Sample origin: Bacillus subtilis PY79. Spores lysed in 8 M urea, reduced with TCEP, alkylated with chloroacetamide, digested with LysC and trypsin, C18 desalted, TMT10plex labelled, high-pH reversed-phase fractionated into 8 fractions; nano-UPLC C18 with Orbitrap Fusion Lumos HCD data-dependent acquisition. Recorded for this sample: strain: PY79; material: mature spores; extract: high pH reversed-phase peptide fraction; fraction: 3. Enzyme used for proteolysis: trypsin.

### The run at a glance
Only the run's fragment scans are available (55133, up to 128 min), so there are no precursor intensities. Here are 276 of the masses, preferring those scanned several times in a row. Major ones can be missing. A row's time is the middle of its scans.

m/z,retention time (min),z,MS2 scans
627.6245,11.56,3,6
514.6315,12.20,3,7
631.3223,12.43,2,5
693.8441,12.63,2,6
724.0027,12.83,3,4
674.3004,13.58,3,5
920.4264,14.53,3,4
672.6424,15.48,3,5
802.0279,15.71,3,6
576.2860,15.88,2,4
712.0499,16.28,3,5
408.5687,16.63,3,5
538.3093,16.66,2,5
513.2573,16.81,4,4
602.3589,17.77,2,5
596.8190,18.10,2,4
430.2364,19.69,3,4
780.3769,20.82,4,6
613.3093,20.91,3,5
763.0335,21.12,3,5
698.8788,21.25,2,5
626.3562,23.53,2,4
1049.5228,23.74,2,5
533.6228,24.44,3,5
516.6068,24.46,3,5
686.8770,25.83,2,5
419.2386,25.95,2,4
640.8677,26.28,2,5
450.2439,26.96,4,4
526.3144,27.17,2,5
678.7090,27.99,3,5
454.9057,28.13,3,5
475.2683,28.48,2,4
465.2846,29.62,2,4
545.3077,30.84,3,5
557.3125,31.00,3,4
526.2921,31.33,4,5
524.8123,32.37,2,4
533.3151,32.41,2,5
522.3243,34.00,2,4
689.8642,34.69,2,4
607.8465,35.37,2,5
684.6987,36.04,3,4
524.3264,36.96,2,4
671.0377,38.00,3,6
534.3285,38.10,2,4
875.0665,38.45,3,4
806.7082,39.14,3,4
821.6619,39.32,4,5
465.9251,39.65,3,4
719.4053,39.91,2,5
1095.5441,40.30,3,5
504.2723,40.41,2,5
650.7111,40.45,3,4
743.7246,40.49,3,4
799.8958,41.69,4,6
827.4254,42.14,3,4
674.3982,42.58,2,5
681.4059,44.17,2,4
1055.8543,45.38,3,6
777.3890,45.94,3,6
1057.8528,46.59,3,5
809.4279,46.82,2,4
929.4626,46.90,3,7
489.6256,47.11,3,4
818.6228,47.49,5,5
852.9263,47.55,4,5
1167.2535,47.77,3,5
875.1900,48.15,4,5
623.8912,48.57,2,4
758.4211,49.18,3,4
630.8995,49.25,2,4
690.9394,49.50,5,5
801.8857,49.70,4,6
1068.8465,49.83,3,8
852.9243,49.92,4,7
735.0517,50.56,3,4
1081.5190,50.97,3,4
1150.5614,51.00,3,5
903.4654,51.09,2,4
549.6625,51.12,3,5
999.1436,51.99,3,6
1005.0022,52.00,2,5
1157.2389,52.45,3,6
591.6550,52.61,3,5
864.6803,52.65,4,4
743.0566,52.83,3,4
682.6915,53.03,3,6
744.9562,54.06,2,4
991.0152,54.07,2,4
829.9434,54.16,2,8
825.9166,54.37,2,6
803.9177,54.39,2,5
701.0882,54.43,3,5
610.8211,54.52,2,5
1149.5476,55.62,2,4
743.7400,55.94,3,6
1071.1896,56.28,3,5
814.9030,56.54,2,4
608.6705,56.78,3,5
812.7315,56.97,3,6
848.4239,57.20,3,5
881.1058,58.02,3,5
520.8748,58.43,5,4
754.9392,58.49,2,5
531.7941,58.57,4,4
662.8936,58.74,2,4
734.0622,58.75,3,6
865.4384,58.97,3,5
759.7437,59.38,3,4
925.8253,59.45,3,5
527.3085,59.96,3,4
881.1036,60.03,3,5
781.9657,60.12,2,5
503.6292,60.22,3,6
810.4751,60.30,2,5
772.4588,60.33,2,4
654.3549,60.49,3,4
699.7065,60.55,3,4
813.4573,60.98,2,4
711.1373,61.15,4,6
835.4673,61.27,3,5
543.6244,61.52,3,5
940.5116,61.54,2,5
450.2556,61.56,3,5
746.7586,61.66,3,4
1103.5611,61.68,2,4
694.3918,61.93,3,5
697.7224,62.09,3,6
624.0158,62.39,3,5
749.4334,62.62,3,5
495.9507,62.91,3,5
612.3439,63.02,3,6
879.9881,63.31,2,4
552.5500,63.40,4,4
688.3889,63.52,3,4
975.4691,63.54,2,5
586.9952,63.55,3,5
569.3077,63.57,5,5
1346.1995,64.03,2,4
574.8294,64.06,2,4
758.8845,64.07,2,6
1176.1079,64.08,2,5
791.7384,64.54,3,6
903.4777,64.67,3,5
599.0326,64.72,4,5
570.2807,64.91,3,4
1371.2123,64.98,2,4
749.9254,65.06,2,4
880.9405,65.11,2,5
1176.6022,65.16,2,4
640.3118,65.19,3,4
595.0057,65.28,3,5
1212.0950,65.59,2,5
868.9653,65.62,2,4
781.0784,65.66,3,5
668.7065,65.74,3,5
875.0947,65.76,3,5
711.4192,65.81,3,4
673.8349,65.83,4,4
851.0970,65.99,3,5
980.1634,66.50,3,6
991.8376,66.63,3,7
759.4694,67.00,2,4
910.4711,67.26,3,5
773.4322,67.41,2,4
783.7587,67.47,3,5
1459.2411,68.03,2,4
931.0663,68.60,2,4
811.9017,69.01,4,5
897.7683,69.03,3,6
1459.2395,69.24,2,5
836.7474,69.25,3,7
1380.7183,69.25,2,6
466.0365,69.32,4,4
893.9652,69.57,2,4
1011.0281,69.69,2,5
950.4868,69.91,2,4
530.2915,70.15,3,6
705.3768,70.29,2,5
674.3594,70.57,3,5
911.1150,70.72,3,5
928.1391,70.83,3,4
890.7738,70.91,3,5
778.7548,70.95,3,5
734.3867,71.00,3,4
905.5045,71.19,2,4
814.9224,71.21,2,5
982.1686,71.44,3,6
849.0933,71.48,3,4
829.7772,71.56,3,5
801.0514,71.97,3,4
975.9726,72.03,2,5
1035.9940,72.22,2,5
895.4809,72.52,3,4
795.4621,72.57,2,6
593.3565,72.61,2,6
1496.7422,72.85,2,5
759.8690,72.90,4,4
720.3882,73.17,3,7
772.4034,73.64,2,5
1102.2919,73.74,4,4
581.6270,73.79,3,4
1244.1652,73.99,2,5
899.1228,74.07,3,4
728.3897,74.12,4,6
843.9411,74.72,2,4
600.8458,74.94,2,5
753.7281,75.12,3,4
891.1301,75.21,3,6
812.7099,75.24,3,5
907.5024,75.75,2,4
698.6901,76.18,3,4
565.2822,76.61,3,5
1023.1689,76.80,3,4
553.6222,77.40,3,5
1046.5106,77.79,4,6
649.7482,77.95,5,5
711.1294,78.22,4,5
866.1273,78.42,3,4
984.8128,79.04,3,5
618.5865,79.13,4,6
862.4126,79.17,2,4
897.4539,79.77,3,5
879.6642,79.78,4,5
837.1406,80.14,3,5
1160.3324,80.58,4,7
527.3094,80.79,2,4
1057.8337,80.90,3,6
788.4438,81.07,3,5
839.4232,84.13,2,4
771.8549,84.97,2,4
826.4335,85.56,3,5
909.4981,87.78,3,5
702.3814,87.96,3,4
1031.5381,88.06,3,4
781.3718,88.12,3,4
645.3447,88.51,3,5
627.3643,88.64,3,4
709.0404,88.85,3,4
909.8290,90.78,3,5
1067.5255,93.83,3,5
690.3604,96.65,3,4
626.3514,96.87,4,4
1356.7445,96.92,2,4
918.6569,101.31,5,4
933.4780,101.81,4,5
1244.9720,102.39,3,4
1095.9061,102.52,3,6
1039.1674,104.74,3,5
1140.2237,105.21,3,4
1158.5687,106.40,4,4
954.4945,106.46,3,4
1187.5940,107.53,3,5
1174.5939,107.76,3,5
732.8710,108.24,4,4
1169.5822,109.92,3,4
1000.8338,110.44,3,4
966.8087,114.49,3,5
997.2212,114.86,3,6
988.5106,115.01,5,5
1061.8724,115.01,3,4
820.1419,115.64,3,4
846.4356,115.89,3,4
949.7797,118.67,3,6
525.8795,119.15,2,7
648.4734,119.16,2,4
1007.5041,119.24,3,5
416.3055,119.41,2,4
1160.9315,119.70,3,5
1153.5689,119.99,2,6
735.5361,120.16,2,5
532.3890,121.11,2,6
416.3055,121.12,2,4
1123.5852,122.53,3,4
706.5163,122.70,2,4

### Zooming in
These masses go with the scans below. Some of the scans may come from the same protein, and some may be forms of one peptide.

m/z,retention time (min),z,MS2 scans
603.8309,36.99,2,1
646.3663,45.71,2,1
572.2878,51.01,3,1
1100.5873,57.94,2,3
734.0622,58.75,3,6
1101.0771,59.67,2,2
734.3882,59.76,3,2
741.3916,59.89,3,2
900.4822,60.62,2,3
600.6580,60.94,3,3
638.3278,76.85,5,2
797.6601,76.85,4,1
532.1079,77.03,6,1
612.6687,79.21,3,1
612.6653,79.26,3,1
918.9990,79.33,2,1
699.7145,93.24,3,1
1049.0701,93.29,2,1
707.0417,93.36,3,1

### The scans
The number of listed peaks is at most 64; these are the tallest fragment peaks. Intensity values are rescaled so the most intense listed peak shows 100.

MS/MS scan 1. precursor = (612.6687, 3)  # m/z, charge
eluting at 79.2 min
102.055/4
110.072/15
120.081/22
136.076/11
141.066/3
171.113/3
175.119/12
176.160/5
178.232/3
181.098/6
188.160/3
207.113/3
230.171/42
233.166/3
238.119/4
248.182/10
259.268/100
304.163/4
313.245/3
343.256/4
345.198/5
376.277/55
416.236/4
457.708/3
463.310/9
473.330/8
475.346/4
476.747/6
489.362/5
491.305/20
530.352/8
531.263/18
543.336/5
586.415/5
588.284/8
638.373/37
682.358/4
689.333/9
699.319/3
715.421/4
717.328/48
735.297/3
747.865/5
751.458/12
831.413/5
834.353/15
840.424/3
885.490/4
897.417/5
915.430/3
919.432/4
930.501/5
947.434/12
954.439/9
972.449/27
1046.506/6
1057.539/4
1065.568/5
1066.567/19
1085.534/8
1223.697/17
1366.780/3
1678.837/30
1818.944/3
Explained peaks: {"102.055": "immonium E", "120.081": "immonium F", "230.171": "intact tag", "345.198": "b1+", "376.277": "y1+", "416.236": "b2+", "491.305": "y2+", "638.373": "y3+", "699.319": "b5-NH3+", "751.458": "y4+", "897.417": "b7-NH3+", "954.439": "b8-NH3+"}
Proposed sequence: (+229.16)-DANGEPTGLLFDK(+229.16) with an M+1 precursor (more likely than not, 80%)
Likely interfering peptide: (+229.16)-C(+57.02)EEEGIVFIGPK(+229.16) (3+), giving y2+ 473.330, y3+ 530.352, b5+ 834.353, b6+ 947.434, b7+ 1046.506

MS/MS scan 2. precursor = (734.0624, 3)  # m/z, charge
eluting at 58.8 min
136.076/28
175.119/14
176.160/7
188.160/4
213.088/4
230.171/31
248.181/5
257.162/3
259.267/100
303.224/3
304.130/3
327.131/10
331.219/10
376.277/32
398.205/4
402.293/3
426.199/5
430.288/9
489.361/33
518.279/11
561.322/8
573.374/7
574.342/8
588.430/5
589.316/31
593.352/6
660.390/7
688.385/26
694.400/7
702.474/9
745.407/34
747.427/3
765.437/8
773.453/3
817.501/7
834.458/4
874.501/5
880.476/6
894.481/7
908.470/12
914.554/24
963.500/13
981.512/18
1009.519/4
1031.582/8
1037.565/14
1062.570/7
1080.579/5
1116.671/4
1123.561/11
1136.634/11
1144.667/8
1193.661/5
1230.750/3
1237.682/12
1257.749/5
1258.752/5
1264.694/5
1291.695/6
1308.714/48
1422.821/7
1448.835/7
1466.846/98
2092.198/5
Explained peaks: {"136.076": "immonium Y", "230.171": "intact tag", "327.131": "int PDN", "376.277": "y1+", "426.199": "int PDNV", "489.361": "y2+", "518.279": "b3+", "561.322": "a4+", "588.430": "y3+", "589.316": "b4+", "660.390": "a5+", "688.385": "b5+", "702.474": "y4+", "745.407": "b6+", "817.501": "y5+", "880.476": "a7+", "908.470": "b7+", "914.554": "y6+", "1009.519": "b8+", "1123.561": "b9+"}
Proposed sequence: (+229.16)-SSNAVGYTNYPDNVIK(+229.16) (almost certain, 99%)

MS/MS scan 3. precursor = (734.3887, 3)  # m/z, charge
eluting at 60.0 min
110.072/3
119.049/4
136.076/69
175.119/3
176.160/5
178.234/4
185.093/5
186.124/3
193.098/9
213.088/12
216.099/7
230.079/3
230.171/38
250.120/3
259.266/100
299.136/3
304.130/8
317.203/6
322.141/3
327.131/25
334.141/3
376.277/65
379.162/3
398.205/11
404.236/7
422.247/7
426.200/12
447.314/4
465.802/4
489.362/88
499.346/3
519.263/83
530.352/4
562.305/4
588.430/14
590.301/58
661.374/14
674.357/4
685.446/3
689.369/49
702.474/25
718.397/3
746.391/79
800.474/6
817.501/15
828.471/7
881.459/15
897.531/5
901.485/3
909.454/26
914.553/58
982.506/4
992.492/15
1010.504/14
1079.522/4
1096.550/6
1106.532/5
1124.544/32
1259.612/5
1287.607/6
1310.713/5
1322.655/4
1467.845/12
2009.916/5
Against scan 2, this peptide measures about 0.98 Da heavier. The peaks in common include scan 2's y1+, y2+, y3+, y4+, y5+ and y6+. Moved by the same mass: that scan's b3+ to 519.263, b4+ to 590.301, b5+ to 689.369, b6+ to 746.391, b7+ to 909.454.
Explained peaks: {"136.076": "immonium Y", "185.093": "int PD-CO", "213.088": "int PD", "216.099": "int TN", "230.079": "int DN", "230.171": "intact tag", "304.130": "int GYT-H2O", "317.203": "b1+", "322.141": "int GYT", "327.131": "int PDN", "376.277": "y1+", "379.162": "int YTN", "404.236": "b2+", "426.200": "int PDNV", "489.362": "y2+", "519.263": "b3+", "562.305": "a4+", "588.430": "y3+", "590.301": "b4+", "661.374": "a5+", "685.446": "y4-NH3+", "689.369": "b5+", "702.474": "y4+", "718.397": "a6+", "746.391": "b6+", "800.474": "y5-NH3+", "817.501": "y5+", "881.459": "a7+", "897.531": "y6-NH3+", "909.454": "b7+", "914.553": "y6+", "982.506": "a8+", "992.492": "b8-H2O+", "1010.504": "b8+", "1096.550": "a9+", "1106.532": "b9-H2O+", "1124.544": "b9+", "1259.612": "a10+", "1287.607": "b10+"}
Proposed sequence: (+229.16)-SSN(+0.98)AVGYTNYPDNVIK(+229.16) (almost certain, 99%)

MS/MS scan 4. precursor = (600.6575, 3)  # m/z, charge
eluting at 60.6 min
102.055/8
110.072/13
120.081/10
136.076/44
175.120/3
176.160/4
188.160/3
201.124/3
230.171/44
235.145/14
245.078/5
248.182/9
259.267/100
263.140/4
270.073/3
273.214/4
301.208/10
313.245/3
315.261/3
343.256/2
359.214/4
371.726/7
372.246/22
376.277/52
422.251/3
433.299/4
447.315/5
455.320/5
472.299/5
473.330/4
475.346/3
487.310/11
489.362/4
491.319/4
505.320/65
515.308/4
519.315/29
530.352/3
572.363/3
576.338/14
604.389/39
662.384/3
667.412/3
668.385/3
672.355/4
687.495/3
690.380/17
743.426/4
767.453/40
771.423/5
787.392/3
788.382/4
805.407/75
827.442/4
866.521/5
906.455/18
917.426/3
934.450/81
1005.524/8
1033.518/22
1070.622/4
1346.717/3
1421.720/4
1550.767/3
Explained peaks: {"102.055": "immonium E", "120.081": "immonium F", "136.076": "immonium Y", "230.171": "intact tag", "235.145": "int VY-CO", "245.078": "int DE", "263.140": "int VY", "273.214": "a1+", "301.208": "b1+", "372.246": "b2+", "376.277": "y1+", "487.310": "y2-H2O+", "491.319": "a3+", "505.320": "y2+", "519.315": "b3+", "576.338": "b4+", "604.389": "y3+", "662.384": "a5+", "690.380": "b5+", "767.453": "y4+", "787.392": "b6-H2O+", "788.382": "b6-NH3+", "805.407": "b6+", "866.521": "y5+", "906.455": "a7+", "917.426": "b7-NH3+", "934.450": "b7+", "1005.524": "a8+", "1033.518": "b8+"}
Proposed sequence: (+229.16)-AAFGNDEVYVEK(+229.16) (almost certain, 99%)

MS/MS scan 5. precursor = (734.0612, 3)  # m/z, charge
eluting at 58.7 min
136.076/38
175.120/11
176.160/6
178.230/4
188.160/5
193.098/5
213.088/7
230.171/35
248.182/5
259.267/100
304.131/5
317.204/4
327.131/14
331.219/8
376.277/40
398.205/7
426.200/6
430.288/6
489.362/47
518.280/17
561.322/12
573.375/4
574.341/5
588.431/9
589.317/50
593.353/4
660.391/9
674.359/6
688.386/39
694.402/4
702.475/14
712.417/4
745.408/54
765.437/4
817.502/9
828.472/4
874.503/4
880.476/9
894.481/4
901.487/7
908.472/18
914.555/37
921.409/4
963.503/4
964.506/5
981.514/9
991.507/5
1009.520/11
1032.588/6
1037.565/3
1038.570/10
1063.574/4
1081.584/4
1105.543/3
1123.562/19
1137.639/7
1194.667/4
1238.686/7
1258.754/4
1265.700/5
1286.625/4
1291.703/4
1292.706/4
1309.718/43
Same precursor as scan 2 and at about the same time. Recurring here: that scan's b8+, b9+, y1+, y2+, y3+, y4+, y5+ and y6+.
Explained peaks: {"136.076": "immonium Y", "213.088": "int PD", "230.171": "intact tag", "317.204": "b1+", "327.131": "int PDN", "376.277": "y1+", "426.200": "int PDNV", "489.362": "y2+", "518.280": "b3+", "561.322": "a4+", "588.431": "y3+", "589.317": "b4+", "660.391": "a5+", "688.386": "b5+", "702.475": "y4+", "745.408": "b6+", "817.502": "y5+", "880.476": "a7+", "908.472": "b7+", "914.555": "y6+", "991.507": "b8-H2O+", "1009.520": "b8+", "1105.543": "b9-H2O+", "1123.562": "b9+", "1286.625": "b10+", "1292.706": "y9+"}
Proposed sequence: (+229.16)-SSNAVGYTNYPDNVIK(+229.16) (almost certain, 99%)

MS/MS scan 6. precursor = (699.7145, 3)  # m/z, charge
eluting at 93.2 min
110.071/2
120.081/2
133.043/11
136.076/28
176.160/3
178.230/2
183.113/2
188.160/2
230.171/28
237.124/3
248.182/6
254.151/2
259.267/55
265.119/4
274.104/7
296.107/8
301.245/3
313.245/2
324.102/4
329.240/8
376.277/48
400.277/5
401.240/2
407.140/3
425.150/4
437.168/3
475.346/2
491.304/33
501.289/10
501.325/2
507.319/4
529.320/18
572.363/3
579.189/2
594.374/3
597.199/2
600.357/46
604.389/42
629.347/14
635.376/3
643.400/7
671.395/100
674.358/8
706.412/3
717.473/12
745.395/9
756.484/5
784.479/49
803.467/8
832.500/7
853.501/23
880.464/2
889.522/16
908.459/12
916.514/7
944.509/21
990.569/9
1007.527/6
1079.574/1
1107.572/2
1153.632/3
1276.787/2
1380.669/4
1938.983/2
Explained peaks: {"133.043": "immonium C(cam)", "136.076": "immonium Y", "230.171": "intact tag", "237.124": "int YT-CO", "265.119": "int YT", "274.104": "int TGD", "296.107": "int C(+57.02)Y-CO", "301.245": "a1+", "324.102": "int C(+57.02)Y", "329.240": "b1+", "376.277": "y1+", "400.277": "b2+", "407.140": "int C(+57.02)YT-H2O", "425.150": "int C(+57.02)YT", "437.168": "int YTGD", "491.304": "y2+", "501.325": "a3+", "529.320": "b3+", "572.363": "a4+", "600.357": "b4+", "604.389": "y3+", "643.400": "a5+", "671.395": "b5+", "717.473": "y4+", "756.484": "a6+", "784.479": "b6+", "832.500": "y5+", "889.522": "y6+", "916.514": "a7+", "944.509": "b7+", "990.569": "y7+", "1079.574": "a8+", "1107.572": "b8+", "1153.632": "y8+", "1380.669": "b11+"}
Proposed sequence: (+229.16)-VAEAAIC(+57.02)YTGDILDK(+229.16) (almost certain, 99%)

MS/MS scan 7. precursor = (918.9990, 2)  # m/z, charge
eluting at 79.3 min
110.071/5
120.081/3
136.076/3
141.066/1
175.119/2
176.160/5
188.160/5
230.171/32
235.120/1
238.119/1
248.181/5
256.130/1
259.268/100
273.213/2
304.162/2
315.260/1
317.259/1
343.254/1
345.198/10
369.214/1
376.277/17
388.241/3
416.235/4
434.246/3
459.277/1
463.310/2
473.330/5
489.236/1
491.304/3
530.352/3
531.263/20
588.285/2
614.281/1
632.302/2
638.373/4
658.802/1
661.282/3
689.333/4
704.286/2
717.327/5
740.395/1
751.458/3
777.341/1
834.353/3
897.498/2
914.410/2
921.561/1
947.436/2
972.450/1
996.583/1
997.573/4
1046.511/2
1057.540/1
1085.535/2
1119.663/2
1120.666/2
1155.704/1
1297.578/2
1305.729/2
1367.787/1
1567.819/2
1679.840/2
Explained peaks: {"120.081": "immonium F", "230.171": "intact tag", "376.277": "y1+", "473.330": "y2+", "530.352": "y3+", "834.353": "b5+", "947.436": "b6+", "1046.511": "b7+"}
Proposed sequence: (+229.16)-C(+57.02)EEEGIVFIGPK(+229.16) with an M+1 precursor (highly likely, 85%)

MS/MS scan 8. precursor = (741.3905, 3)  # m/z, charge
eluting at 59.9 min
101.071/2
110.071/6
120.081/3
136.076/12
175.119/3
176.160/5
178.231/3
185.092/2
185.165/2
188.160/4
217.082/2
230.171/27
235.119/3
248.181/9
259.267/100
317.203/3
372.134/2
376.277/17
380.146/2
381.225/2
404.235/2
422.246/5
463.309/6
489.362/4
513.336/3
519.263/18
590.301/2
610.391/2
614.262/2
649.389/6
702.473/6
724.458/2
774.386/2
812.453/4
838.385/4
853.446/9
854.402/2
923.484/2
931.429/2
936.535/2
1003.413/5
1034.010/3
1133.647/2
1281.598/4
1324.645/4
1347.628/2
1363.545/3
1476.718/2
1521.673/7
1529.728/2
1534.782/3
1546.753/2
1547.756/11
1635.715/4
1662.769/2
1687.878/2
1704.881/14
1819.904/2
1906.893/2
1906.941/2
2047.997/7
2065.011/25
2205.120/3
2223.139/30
Explained peaks: {"136.076": "immonium Y", "230.171": "intact tag", "317.203": "b1+", "376.277": "y1+", "404.235": "b2+", "489.362": "y2+", "702.473": "y4+", "936.535": "y6+", "1534.782": "y11+", "1704.881": "y13+"}
Proposed sequence: (+229.16)-SSNAVGYTNYPDNVIK(+229.16), carrying a sodium ion in place of a proton (+21.982 Da) at an undetermined site (about even, 40%)

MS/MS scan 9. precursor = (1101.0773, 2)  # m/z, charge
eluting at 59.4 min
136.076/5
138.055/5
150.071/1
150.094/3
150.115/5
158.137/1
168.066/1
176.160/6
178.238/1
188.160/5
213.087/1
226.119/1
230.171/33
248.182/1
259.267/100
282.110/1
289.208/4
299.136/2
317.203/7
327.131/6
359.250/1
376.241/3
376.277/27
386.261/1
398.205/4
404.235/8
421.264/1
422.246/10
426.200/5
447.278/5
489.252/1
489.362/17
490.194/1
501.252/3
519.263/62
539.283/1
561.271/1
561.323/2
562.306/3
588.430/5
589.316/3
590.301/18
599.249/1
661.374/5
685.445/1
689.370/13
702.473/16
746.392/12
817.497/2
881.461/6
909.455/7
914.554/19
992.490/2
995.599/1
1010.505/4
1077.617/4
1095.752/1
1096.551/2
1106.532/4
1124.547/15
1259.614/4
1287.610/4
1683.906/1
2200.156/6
Same neutral mass as scan 3, in a different charge state. Shared peaks include scan 3's b9+, b10+, y1+, y2+, y3+, y4+, y5+ and y6+.
Explained peaks: {"136.076": "immonium Y", "213.087": "int PD", "230.171": "intact tag", "289.208": "a1+", "317.203": "b1+", "327.131": "int PDN", "359.250": "y1-NH3+", "376.241": "a2+", "376.277": "y1+", "404.235": "b2+", "426.200": "int PDNV", "489.362": "y2+", "490.194": "int NYPD", "501.252": "b3-H2O+", "519.263": "b3+", "539.283": "int PDNVI", "562.306": "a4+", "588.430": "y3+", "590.301": "b4+", "661.374": "a5+", "685.445": "y4-NH3+", "689.370": "b5+", "702.473": "y4+", "746.392": "b6+", "817.497": "y5+", "881.461": "a7+", "909.455": "b7+", "914.554": "y6+", "992.490": "b8-H2O+", "1010.505": "b8+", "1077.617": "y7+", "1096.551": "a9+", "1106.532": "b9-H2O+", "1124.547": "b9+", "1259.614": "a10+", "1287.610": "b10+"}
Proposed sequence: (+229.16)-SSN(+0.98)AVGYTNYPDNVIK(+229.16) (almost certain, 99%)

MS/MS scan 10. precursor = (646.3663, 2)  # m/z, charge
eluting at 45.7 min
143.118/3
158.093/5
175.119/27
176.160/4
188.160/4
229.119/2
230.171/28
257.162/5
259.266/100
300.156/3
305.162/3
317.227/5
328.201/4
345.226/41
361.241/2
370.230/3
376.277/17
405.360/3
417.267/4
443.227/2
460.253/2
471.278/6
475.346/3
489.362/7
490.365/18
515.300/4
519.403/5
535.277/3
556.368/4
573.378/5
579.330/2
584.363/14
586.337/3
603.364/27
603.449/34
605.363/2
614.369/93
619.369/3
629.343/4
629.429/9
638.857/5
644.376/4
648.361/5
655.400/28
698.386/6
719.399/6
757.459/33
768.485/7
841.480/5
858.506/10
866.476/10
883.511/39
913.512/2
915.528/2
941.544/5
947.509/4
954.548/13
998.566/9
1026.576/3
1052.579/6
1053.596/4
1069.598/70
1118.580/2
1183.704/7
Explained peaks: {"158.093": "y1-NH3+", "175.119": "y1+", "230.171": "intact tag", "257.162": "y2-NH3+", "300.156": "int AID", "328.201": "y3-NH3+", "345.226": "y3+", "370.230": "y7-H2O++", "443.227": "y4-NH3+", "460.253": "y4+", "471.278": "b3-CH4SO+", "535.277": "b3+", "584.363": "b4-CH4SO+", "614.369": "precursor-CH4SO++", "644.376": "y6+", "648.361": "b4+", "655.400": "b5-CH4SO+", "719.399": "b5+", "757.459": "y7+", "768.485": "b6-CH4SO+", "841.480": "y8-NH3+", "858.506": "y8+", "883.511": "b7-CH4SO+", "941.544": "y9-CH4SO+", "947.509": "b7+", "954.548": "b8-CH4SO+"}
Proposed sequence: (+229.16)-GM(+15.99)TLAIDAVR (almost certain, 99%)

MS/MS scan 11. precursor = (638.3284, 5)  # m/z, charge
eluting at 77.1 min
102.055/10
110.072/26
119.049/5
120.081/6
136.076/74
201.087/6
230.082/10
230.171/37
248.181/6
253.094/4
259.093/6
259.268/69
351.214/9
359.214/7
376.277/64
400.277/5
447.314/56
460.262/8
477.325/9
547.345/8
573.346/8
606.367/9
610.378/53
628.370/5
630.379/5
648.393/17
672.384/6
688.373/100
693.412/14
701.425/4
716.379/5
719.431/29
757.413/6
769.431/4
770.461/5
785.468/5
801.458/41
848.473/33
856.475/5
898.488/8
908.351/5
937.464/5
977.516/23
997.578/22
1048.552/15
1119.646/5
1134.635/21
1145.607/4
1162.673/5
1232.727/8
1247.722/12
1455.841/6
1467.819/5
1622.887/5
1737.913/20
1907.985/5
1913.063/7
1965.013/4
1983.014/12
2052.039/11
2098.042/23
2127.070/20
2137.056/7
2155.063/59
Explained peaks: {"102.055": "immonium E", "110.072": "immonium H", "136.076": "immonium Y", "230.171": "intact tag", "253.094": "int HD", "359.214": "b1+", "376.277": "y1+", "447.314": "y2+", "460.262": "b2+", "573.346": "b3+", "610.378": "y3+", "688.373": "b4+", "693.412": "y4-CH4SO+", "757.413": "y4+", "801.458": "b5+", "856.475": "y5-CH4SO+", "997.578": "b7+", "1134.635": "b8+", "1247.722": "b9+", "1467.819": "b11-H2O+", "1622.887": "b12+", "1737.913": "b13+", "1907.985": "b15-H2O+", "1965.013": "b16-H2O+", "1983.014": "b16+", "2098.042": "b17+", "2127.070": "a18+", "2137.056": "b18-H2O+", "2155.063": "b18+"}
Proposed sequence: (+229.16)-ETIDIPVHLHTHDTSGN(+0.98)GIYM(+15.99)YAK(+229.16) (highly likely, 85%)

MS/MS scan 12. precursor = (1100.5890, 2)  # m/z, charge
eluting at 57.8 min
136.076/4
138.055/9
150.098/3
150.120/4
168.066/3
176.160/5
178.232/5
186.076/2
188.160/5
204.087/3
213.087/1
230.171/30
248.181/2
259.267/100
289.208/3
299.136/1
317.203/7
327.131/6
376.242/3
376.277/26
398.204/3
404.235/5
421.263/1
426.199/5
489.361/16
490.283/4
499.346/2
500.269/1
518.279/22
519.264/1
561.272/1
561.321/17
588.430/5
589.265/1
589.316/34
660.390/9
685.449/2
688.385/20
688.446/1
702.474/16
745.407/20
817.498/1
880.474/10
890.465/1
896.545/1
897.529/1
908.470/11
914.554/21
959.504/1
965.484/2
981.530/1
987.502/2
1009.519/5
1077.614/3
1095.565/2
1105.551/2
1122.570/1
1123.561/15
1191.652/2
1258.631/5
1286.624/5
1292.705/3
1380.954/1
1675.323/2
The same neutral mass as scan 5, in a different charge state. The peaks in common include scan 5's b10+, y1+, y2+, y3+, y4+, y5+, y6+ and y9+.
Explained peaks: {"136.076": "immonium Y", "213.087": "int PD", "230.171": "intact tag", "289.208": "a1+", "317.203": "b1+", "327.131": "int PDN", "376.242": "a2+", "376.277": "y1+", "404.235": "b2+", "426.199": "int PDNV", "489.361": "y2+", "490.283": "a3+", "500.269": "b3-H2O+", "518.279": "b3+", "561.321": "a4+", "588.430": "y3+", "589.316": "b4+", "660.390": "a5+", "685.449": "y4-NH3+", "688.385": "b5+", "702.474": "y4+", "745.407": "b6+", "817.498": "y5+", "880.474": "a7+", "890.465": "b7-H2O+", "896.545": "y6-H2O+", "897.529": "y6-NH3+", "908.470": "b7+", "914.554": "y6+", "1009.519": "b8+", "1077.614": "y7+", "1095.565": "a9+", "1105.551": "b9-H2O+", "1123.561": "b9+", "1191.652": "y8+", "1258.631": "a10+", "1286.624": "b10+", "1292.705": "y9+"}
Proposed sequence: (+229.16)-SSNAVGYTNYPDNVIK(+229.16) (almost certain, 99%)

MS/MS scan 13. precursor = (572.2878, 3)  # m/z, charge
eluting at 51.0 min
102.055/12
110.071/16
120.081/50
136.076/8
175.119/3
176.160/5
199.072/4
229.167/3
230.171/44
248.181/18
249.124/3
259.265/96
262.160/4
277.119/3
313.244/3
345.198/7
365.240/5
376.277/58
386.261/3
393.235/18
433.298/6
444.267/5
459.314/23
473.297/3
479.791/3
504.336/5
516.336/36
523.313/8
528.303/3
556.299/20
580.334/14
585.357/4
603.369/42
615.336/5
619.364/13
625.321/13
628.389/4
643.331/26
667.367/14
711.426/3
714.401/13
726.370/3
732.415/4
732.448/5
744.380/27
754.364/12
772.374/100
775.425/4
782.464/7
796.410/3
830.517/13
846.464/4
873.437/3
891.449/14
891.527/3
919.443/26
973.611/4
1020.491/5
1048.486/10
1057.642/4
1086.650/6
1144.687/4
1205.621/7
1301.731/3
Explained peaks: {"102.055": "immonium E", "120.081": "immonium F", "136.076": "immonium Y", "230.171": "intact tag", "249.124": "int EF-CO", "262.160": "y2++", "277.119": "int EF", "365.240": "a1+", "376.277": "y1+", "393.235": "b1+", "459.314": "y2-CH4SO+", "516.336": "y3-CH4SO+", "523.313": "y2+", "528.303": "a2+", "556.299": "b2+", "580.334": "y3+", "603.369": "y4-CH4SO+", "615.336": "a3+", "625.321": "b3-H2O+", "643.331": "b3+", "667.367": "y4+", "732.415": "y5-CH4SO+", "744.380": "a4+", "754.364": "b4-H2O+", "772.374": "b4+", "796.410": "y5+", "891.449": "a5+", "919.443": "b5+", "1020.491": "a6+", "1048.486": "b6+"}
Proposed sequence: (+229.16)-YYSEFESGM(+15.99)K(+229.16) (highly likely, 90%)

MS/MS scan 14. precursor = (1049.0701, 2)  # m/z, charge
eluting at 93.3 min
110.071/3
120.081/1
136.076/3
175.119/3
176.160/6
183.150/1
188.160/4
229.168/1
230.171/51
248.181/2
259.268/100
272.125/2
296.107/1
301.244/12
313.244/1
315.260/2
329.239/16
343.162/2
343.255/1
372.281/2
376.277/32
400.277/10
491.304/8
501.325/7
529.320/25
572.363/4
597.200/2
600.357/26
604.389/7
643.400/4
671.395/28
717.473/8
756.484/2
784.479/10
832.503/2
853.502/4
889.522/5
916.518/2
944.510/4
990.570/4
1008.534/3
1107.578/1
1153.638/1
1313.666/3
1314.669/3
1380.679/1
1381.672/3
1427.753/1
Same neutral mass as scan 6, at another charge and at about the same time. Recurring here: that scan's y1+, y2+, y3+, y4+, y5+, y6+, y7+ and y8+.
Explained peaks: {"136.076": "immonium Y", "230.171": "intact tag", "272.125": "int AEA", "301.244": "a1+", "329.239": "b1+", "343.162": "int AEAA", "372.281": "a2+", "376.277": "y1+", "400.277": "b2+", "491.304": "y2+", "501.325": "a3+", "529.320": "b3+", "572.363": "a4+", "600.357": "b4+", "604.389": "y3+", "643.400": "a5+", "671.395": "b5+", "717.473": "y4+", "756.484": "a6+", "784.479": "b6+", "832.503": "y5+", "889.522": "y6+", "916.518": "a7+", "944.510": "b7+", "990.570": "y7+", "1107.578": "b8+", "1153.638": "y8+", "1313.666": "y9+", "1314.669": "y9+ isotope", "1380.679": "b11+"}
Proposed sequence: (+229.16)-VAEAAIC(+57.02)YTGDILDK(+229.16) (almost certain, 99%)

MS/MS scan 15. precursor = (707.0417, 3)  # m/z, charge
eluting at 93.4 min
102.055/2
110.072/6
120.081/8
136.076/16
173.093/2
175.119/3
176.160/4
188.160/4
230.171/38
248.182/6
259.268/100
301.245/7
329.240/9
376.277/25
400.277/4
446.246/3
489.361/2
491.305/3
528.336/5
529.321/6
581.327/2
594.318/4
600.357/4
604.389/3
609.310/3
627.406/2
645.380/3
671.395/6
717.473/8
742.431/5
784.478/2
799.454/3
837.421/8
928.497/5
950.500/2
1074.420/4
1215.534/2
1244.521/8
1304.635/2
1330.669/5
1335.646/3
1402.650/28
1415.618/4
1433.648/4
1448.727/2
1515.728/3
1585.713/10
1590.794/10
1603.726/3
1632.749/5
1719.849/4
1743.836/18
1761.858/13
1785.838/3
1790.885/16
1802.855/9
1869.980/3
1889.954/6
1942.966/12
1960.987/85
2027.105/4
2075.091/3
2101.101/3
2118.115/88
Compared with scan 14, this peptide measures about 21.98 Da heavier. Shared peaks include that scan's b3+, b4+, b5+, b6+, y1+, y2+, y3+ and y4+. Moved by the same mass: scan 14's b11+ to 1402.650, y9+ to 1335.646.
Explained peaks: {"102.055": "immonium E", "136.076": "immonium Y", "230.171": "intact tag", "301.245": "a1+", "329.240": "b1+", "376.277": "y1+", "400.277": "b2+", "491.305": "y2+", "529.321": "b3+", "600.357": "b4+", "604.389": "y3+", "671.395": "b5+", "717.473": "y4+", "784.478": "b6+", "1335.646": "y9+", "1402.650": "b11+", "1448.727": "y10+", "1515.728": "b12+", "1590.794": "y12+", "1719.849": "y13+", "1743.836": "b14+", "1790.885": "y14+"}
Proposed sequence: (+229.16)-VAEAAIC(+57.02)YTGDILDK(+229.16) + a sodium ion in place of a proton (+21.982 Da) (site open) (highly likely, 90%)

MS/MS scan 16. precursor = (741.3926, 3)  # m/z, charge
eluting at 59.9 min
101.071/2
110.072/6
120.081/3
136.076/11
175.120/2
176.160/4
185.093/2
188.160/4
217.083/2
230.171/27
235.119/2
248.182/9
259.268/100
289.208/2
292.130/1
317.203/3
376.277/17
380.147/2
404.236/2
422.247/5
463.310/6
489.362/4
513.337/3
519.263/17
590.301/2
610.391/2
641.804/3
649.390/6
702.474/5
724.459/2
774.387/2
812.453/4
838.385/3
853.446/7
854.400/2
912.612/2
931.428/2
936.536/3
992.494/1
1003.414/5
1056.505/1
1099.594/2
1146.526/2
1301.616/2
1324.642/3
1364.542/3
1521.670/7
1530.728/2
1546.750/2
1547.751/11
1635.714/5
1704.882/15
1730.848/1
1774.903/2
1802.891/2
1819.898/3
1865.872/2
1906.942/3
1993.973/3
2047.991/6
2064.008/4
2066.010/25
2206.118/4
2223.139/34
Relative to scan 2, the neutral mass is about 21.99 Da heavier. Shared peaks include scan 2's y1+, y2+ and y4+. Moved by the same mass: scan 2's y6+ to 936.536.
Explained peaks: {"136.076": "immonium Y", "230.171": "intact tag", "289.208": "a1+", "317.203": "b1+", "376.277": "y1+", "404.236": "b2+", "489.362": "y2+", "702.474": "y4+", "936.536": "y6+", "992.494": "b8-NH3+", "1099.594": "y7+", "1704.882": "y13+"}
Proposed sequence: (+229.16)-SSNAVGYTNYPDNVIK(+229.16) with a sodium ion in place of a proton (+21.982 Da) (unlocalised) (highly likely, 90%)

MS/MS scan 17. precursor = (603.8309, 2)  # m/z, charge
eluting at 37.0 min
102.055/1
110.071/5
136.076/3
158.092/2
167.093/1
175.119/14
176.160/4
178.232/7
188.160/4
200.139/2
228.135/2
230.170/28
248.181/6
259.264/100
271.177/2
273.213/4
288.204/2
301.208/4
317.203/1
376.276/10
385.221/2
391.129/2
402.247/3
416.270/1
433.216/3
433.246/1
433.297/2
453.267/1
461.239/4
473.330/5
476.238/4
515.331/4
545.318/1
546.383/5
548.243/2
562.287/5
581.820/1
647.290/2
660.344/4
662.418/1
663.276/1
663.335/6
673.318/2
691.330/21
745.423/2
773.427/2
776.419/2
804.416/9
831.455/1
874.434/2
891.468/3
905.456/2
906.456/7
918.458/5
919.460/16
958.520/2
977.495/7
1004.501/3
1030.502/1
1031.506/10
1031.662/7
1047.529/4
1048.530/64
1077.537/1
Explained peaks: {"102.055": "immonium E", "158.092": "y1-NH3+", "175.119": "y1+", "230.170": "intact tag", "271.177": "y2-NH3+", "273.213": "a1+", "288.204": "y2+", "301.208": "b1+", "385.221": "y3-NH3+", "391.129": "int C(+57.02)TE", "402.247": "y3+", "433.246": "a2+", "461.239": "b2+", "515.331": "y4+", "562.287": "b3+", "663.335": "a4+", "673.318": "b4-H2O+", "691.330": "b4+", "745.423": "y6+", "776.419": "a5+", "804.416": "b5+", "905.456": "y7+", "906.456": "y7+ isotope", "918.458": "b6+", "919.460": "b6+ isotope"}
Proposed sequence: (+229.16)-AC(+57.02)TELNIR with an M+1 precursor (almost certain, 99%)

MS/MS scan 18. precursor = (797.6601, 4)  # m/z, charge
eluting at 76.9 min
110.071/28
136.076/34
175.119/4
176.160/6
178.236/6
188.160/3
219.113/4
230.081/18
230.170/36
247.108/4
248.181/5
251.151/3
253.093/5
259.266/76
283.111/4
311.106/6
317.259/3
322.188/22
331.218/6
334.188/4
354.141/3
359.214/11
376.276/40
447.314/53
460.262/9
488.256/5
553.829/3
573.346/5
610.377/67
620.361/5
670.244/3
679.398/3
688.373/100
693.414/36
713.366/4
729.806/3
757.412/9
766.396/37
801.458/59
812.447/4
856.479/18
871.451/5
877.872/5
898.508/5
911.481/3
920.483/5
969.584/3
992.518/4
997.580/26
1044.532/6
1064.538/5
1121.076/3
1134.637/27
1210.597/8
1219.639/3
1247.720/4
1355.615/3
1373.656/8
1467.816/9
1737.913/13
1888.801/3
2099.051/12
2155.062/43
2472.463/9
The same neutral mass as scan 11, in a different charge state and at about the same time. Shared peaks include that scan's b8+, b9+, b13+, b18+, y1+, y2+, y3+ and y4+.
Explained peaks: {"110.071": "immonium H", "136.076": "immonium Y", "230.170": "intact tag", "251.151": "int HL", "253.093": "int HD", "283.111": "int YM(+15.99)-CO", "311.106": "int YM(+15.99)", "331.218": "a1+", "334.188": "int PVH", "354.141": "int THD", "359.214": "b1+", "376.276": "y1+", "447.314": "y2+", "460.262": "b2+", "573.346": "b3+", "610.377": "y3+", "688.373": "b4+", "693.414": "y4-CH4SO+", "757.412": "y4+", "801.458": "b5+", "856.479": "y5-CH4SO+", "898.508": "b6+", "920.483": "y5+", "969.584": "a7+", "997.580": "b7+", "1134.637": "b8+", "1247.720": "b9+", "1467.816": "b11-H2O+", "1737.913": "b13+", "2155.062": "b18+"}
Proposed sequence: (+229.16)-ETIDIPVHLHTHDTSGN(+0.98)GIYM(+15.99)YAK(+229.16) (more likely than not, 75%); alternatively (+229.16)-ETIDIPVHLHTHDTSGNGIYM(+15.99)YAK(+229.16) with an M+1 precursor (less likely, 10%)
Either deamidation, or the instrument picked a heavier isotope.

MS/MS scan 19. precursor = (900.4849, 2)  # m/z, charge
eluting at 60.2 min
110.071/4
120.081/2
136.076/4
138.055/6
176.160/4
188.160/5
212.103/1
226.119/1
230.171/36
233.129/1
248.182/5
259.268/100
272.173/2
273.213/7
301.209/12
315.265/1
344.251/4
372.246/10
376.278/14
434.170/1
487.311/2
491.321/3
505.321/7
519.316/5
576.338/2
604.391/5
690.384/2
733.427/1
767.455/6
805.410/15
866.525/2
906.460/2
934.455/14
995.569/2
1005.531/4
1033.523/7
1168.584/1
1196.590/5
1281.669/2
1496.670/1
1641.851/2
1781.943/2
Same neutral mass as scan 4, at another charge and at about the same time. Shared peaks include that scan's b6+, b7+, b8+, y1+, y2+, y3+, y4+ and y5+.
Explained peaks: {"120.081": "immonium F", "136.076": "immonium Y", "230.171": "intact tag", "273.213": "a1+", "301.209": "b1+", "344.251": "a2+", "372.246": "b2+", "376.278": "y1+", "434.170": "int FGND", "487.311": "y2-H2O+", "491.321": "a3+", "505.321": "y2+", "519.316": "b3+", "576.338": "b4+", "604.391": "y3+", "690.384": "b5+", "767.455": "y4+", "805.410": "b6+", "866.525": "y5+", "906.460": "a7+", "934.455": "b7+", "995.569": "y6+", "1005.531": "a8+", "1033.523": "b8+", "1168.584": "a9+", "1196.590": "b9+", "1281.669": "y9+"}
Proposed sequence: (+229.16)-AAFGNDEVYVEK(+229.16) (almost certain, 99%)

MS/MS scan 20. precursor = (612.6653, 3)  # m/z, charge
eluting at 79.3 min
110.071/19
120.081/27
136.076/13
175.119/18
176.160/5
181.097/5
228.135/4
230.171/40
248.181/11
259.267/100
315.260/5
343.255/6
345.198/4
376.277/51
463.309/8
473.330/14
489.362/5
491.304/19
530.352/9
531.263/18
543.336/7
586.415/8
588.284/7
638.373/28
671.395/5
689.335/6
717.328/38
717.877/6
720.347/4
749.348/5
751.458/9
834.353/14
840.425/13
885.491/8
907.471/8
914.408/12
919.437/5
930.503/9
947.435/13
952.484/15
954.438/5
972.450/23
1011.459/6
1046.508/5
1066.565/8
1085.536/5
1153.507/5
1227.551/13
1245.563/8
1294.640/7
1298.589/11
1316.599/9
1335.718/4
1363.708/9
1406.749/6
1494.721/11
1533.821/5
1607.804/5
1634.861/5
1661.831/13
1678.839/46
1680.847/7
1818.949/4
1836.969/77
Explained peaks: {"120.081": "immonium F", "230.171": "intact tag", "376.277": "y1+", "473.330": "y2+", "530.352": "y3+", "834.353": "b5+", "919.437": "a6+", "947.435": "b6+", "1046.508": "b7+"}
Proposed sequence: (+229.16)-C(+57.02)EEEGIVFIGPK(+229.16) (highly likely, 90%)

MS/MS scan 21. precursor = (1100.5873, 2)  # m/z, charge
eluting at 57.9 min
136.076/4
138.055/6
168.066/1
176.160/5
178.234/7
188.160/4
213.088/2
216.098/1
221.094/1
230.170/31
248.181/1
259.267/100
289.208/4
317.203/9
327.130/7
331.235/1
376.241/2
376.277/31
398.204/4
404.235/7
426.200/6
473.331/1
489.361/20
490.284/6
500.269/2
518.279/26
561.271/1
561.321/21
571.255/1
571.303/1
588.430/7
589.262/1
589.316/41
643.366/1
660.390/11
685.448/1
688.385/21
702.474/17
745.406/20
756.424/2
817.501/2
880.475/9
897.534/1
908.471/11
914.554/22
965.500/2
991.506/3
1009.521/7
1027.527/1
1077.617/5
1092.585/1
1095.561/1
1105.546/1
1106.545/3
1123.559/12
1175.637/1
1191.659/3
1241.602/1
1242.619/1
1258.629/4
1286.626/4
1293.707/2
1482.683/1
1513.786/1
Same neutral mass as scan 5, at another charge. Shared peaks include that scan's b9+, b10+, y1+, y2+, y3+, y4+, y5+ and y6+.
Explained peaks: {"136.076": "immonium Y", "213.088": "int PD", "216.098": "int TN", "221.094": "int GY", "230.170": "intact tag", "289.208": "a1+", "317.203": "b1+", "327.130": "int PDN", "376.241": "a2+", "376.277": "y1+", "404.235": "b2+", "426.200": "int PDNV", "489.361": "y2+", "490.284": "a3+", "500.269": "b3-H2O+", "518.279": "b3+", "561.321": "a4+", "571.303": "b4-H2O+", "588.430": "y3+", "589.316": "b4+", "660.390": "a5+", "685.448": "y4-NH3+", "688.385": "b5+", "702.474": "y4+", "745.406": "b6+", "817.501": "y5+", "880.475": "a7+", "897.534": "y6-NH3+", "908.471": "b7+", "914.554": "y6+", "991.506": "b8-H2O+", "1009.521": "b8+", "1077.617": "y7+", "1095.561": "a9+", "1105.546": "b9-H2O+", "1106.545": "b9-NH3+", "1123.559": "b9+", "1191.659": "y8+", "1258.629": "a10+", "1286.626": "b10+"}
Proposed sequence: (+229.16)-SSNAVGYTNYPDNVIK(+229.16) (almost certain, 99%)

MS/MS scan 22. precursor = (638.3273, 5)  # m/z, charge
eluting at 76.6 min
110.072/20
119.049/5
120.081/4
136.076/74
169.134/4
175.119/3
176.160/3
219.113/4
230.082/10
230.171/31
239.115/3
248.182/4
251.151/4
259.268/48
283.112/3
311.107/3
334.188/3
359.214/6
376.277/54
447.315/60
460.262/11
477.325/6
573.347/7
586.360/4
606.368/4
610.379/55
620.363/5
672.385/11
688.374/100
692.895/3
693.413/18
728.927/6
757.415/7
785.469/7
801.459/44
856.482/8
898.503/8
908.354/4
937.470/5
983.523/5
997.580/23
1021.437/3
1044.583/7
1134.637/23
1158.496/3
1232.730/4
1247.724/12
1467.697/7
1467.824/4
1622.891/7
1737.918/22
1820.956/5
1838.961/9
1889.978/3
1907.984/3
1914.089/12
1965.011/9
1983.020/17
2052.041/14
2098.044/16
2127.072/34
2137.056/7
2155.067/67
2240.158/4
The same precursor as scan 11. Shared peaks include that scan's b13+, b16+, b17+, b18+, y1+, y2+, y3+ and y4+.
Explained peaks: {"110.072": "immonium H", "136.076": "immonium Y", "230.171": "intact tag", "239.115": "int HT", "251.151": "int HL", "283.112": "int YM(+15.99)-CO", "311.107": "int YM(+15.99)", "334.188": "int PVH", "359.214": "b1+", "376.277": "y1+", "447.315": "y2+", "460.262": "b2+", "573.347": "b3+", "610.379": "y3+", "688.374": "b4+", "692.895": "b10++", "693.413": "y4-CH4SO+", "757.415": "y4+", "801.459": "b5+", "856.482": "y5-CH4SO+", "898.503": "b6+", "997.580": "b7+", "1134.637": "b8+", "1247.724": "b9+", "1467.824": "b11-H2O+", "1622.891": "b12+", "1737.918": "b13+", "1820.956": "b14-H2O+", "1838.961": "b14+", "1907.984": "b15-H2O+", "1965.011": "b16-H2O+", "1983.020": "b16+", "2098.044": "b17+", "2127.072": "a18+", "2137.056": "b18-H2O+", "2155.067": "b18+"}
Proposed sequence: (+229.16)-ETIDIPVHLHTHDTSGN(+0.98)GIYM(+15.99)YAK(+229.16) (highly likely, 85%)

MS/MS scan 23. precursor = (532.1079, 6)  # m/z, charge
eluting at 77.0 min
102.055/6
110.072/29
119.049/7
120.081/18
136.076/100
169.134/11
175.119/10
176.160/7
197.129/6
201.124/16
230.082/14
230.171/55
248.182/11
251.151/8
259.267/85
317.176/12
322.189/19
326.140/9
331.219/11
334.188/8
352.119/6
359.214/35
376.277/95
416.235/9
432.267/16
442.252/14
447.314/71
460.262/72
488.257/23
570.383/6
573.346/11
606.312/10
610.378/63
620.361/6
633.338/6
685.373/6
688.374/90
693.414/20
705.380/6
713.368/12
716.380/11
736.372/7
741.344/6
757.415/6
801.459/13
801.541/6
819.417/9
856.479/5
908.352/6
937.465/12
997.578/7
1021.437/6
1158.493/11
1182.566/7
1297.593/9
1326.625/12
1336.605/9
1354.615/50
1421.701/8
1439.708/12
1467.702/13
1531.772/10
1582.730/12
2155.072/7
The same neutral mass as scan 11, at another charge and at about the same time. Shared peaks include that scan's b4+, b5+, b7+, b18+, y1+, y2+, y3+ and y4+.
Explained peaks: {"102.055": "immonium E", "110.072": "immonium H", "136.076": "immonium Y", "169.134": "int PV-CO", "197.129": "int PV", "230.171": "intact tag", "251.151": "int HL", "331.219": "a1+", "334.188": "int PVH", "359.214": "b1+", "376.277": "y1+", "432.267": "a2+", "442.252": "b2-H2O+", "447.314": "y2+", "460.262": "b2+", "573.346": "b3+", "610.378": "y3+", "688.374": "b4+", "693.414": "y4-CH4SO+", "757.415": "y4+", "801.459": "b5+", "856.479": "y5-CH4SO+", "997.578": "b7+", "2155.072": "b18+"}
Proposed sequence: (+229.16)-ETIDIPVHLHTHDTSGN(+0.98)GIYM(+15.99)YAK(+229.16) (highly likely, 85%)

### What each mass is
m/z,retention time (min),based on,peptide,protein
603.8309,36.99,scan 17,(+229.16)-AC(+57.02)TELNIR with an M+1 precursor,pyc
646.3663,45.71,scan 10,(+229.16)-GM(+15.99)TLAIDAVR,pyc
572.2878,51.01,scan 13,(+229.16)-YYSEFESGM(+15.99)K(+229.16),pyc
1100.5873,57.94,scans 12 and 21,(+229.16)-SSNAVGYTNYPDNVIK(+229.16),pyc
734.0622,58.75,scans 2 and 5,(+229.16)-SSNAVGYTNYPDNVIK(+229.16),pyc
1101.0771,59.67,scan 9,(+229.16)-SSN(+0.98)AVGYTNYPDNVIK(+229.16),pyc
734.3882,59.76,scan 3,(+229.16)-SSN(+0.98)AVGYTNYPDNVIK(+229.16),pyc
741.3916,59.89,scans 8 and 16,(+229.16)-SSNAVGYTNYPDNVIK(+229.16) with a sodium ion in place of a proton (+21.982 Da); the site is not settled,pyc
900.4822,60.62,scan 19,(+229.16)-AAFGNDEVYVEK(+229.16),pyc
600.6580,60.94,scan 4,(+229.16)-AAFGNDEVYVEK(+229.16),pyc
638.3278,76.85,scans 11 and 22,(+229.16)-ETIDIPVHLHTHDTSGN(+0.98)GIYM(+15.99)YAK(+229.16),pyc
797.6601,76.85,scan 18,(+229.16)-ETIDIPVHLHTHDTSGN(+0.98)GIYM(+15.99)YAK(+229.16) (uncertain),pyc
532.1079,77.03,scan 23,(+229.16)-ETIDIPVHLHTHDTSGN(+0.98)GIYM(+15.99)YAK(+229.16),pyc
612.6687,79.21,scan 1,(+229.16)-DANGEPTGLLFDK(+229.16) with an M+1 precursor (uncertain),-
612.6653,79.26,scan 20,(+229.16)-C(+57.02)EEEGIVFIGPK(+229.16),pyc
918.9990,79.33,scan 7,(+229.16)-C(+57.02)EEEGIVFIGPK(+229.16) with an M+1 precursor,pyc
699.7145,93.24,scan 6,(+229.16)-VAEAAIC(+57.02)YTGDILDK(+229.16),pyc
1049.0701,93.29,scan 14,(+229.16)-VAEAAIC(+57.02)YTGDILDK(+229.16),pyc
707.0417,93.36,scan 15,(+229.16)-VAEAAIC(+57.02)YTGDILDK(+229.16) with a sodium ion in place of a proton (+21.982 Da) (unlocalised),pyc

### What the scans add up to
- Scans 2, 3, 4, 5, 6, 7, 9, 10, 11, 12, 13, 14, 15, 16, 17, 18, 19, 20, 21, 22 and 23: 8 peptides of Pyruvate carboxylase (pyc, Q9KWU4). These scans cover residues 24-31, 100-111, 195-206, 616-631, 656-665, 670-684, 732-755 and 814-823 of its 1148 residues. Scan 8 may belong here too.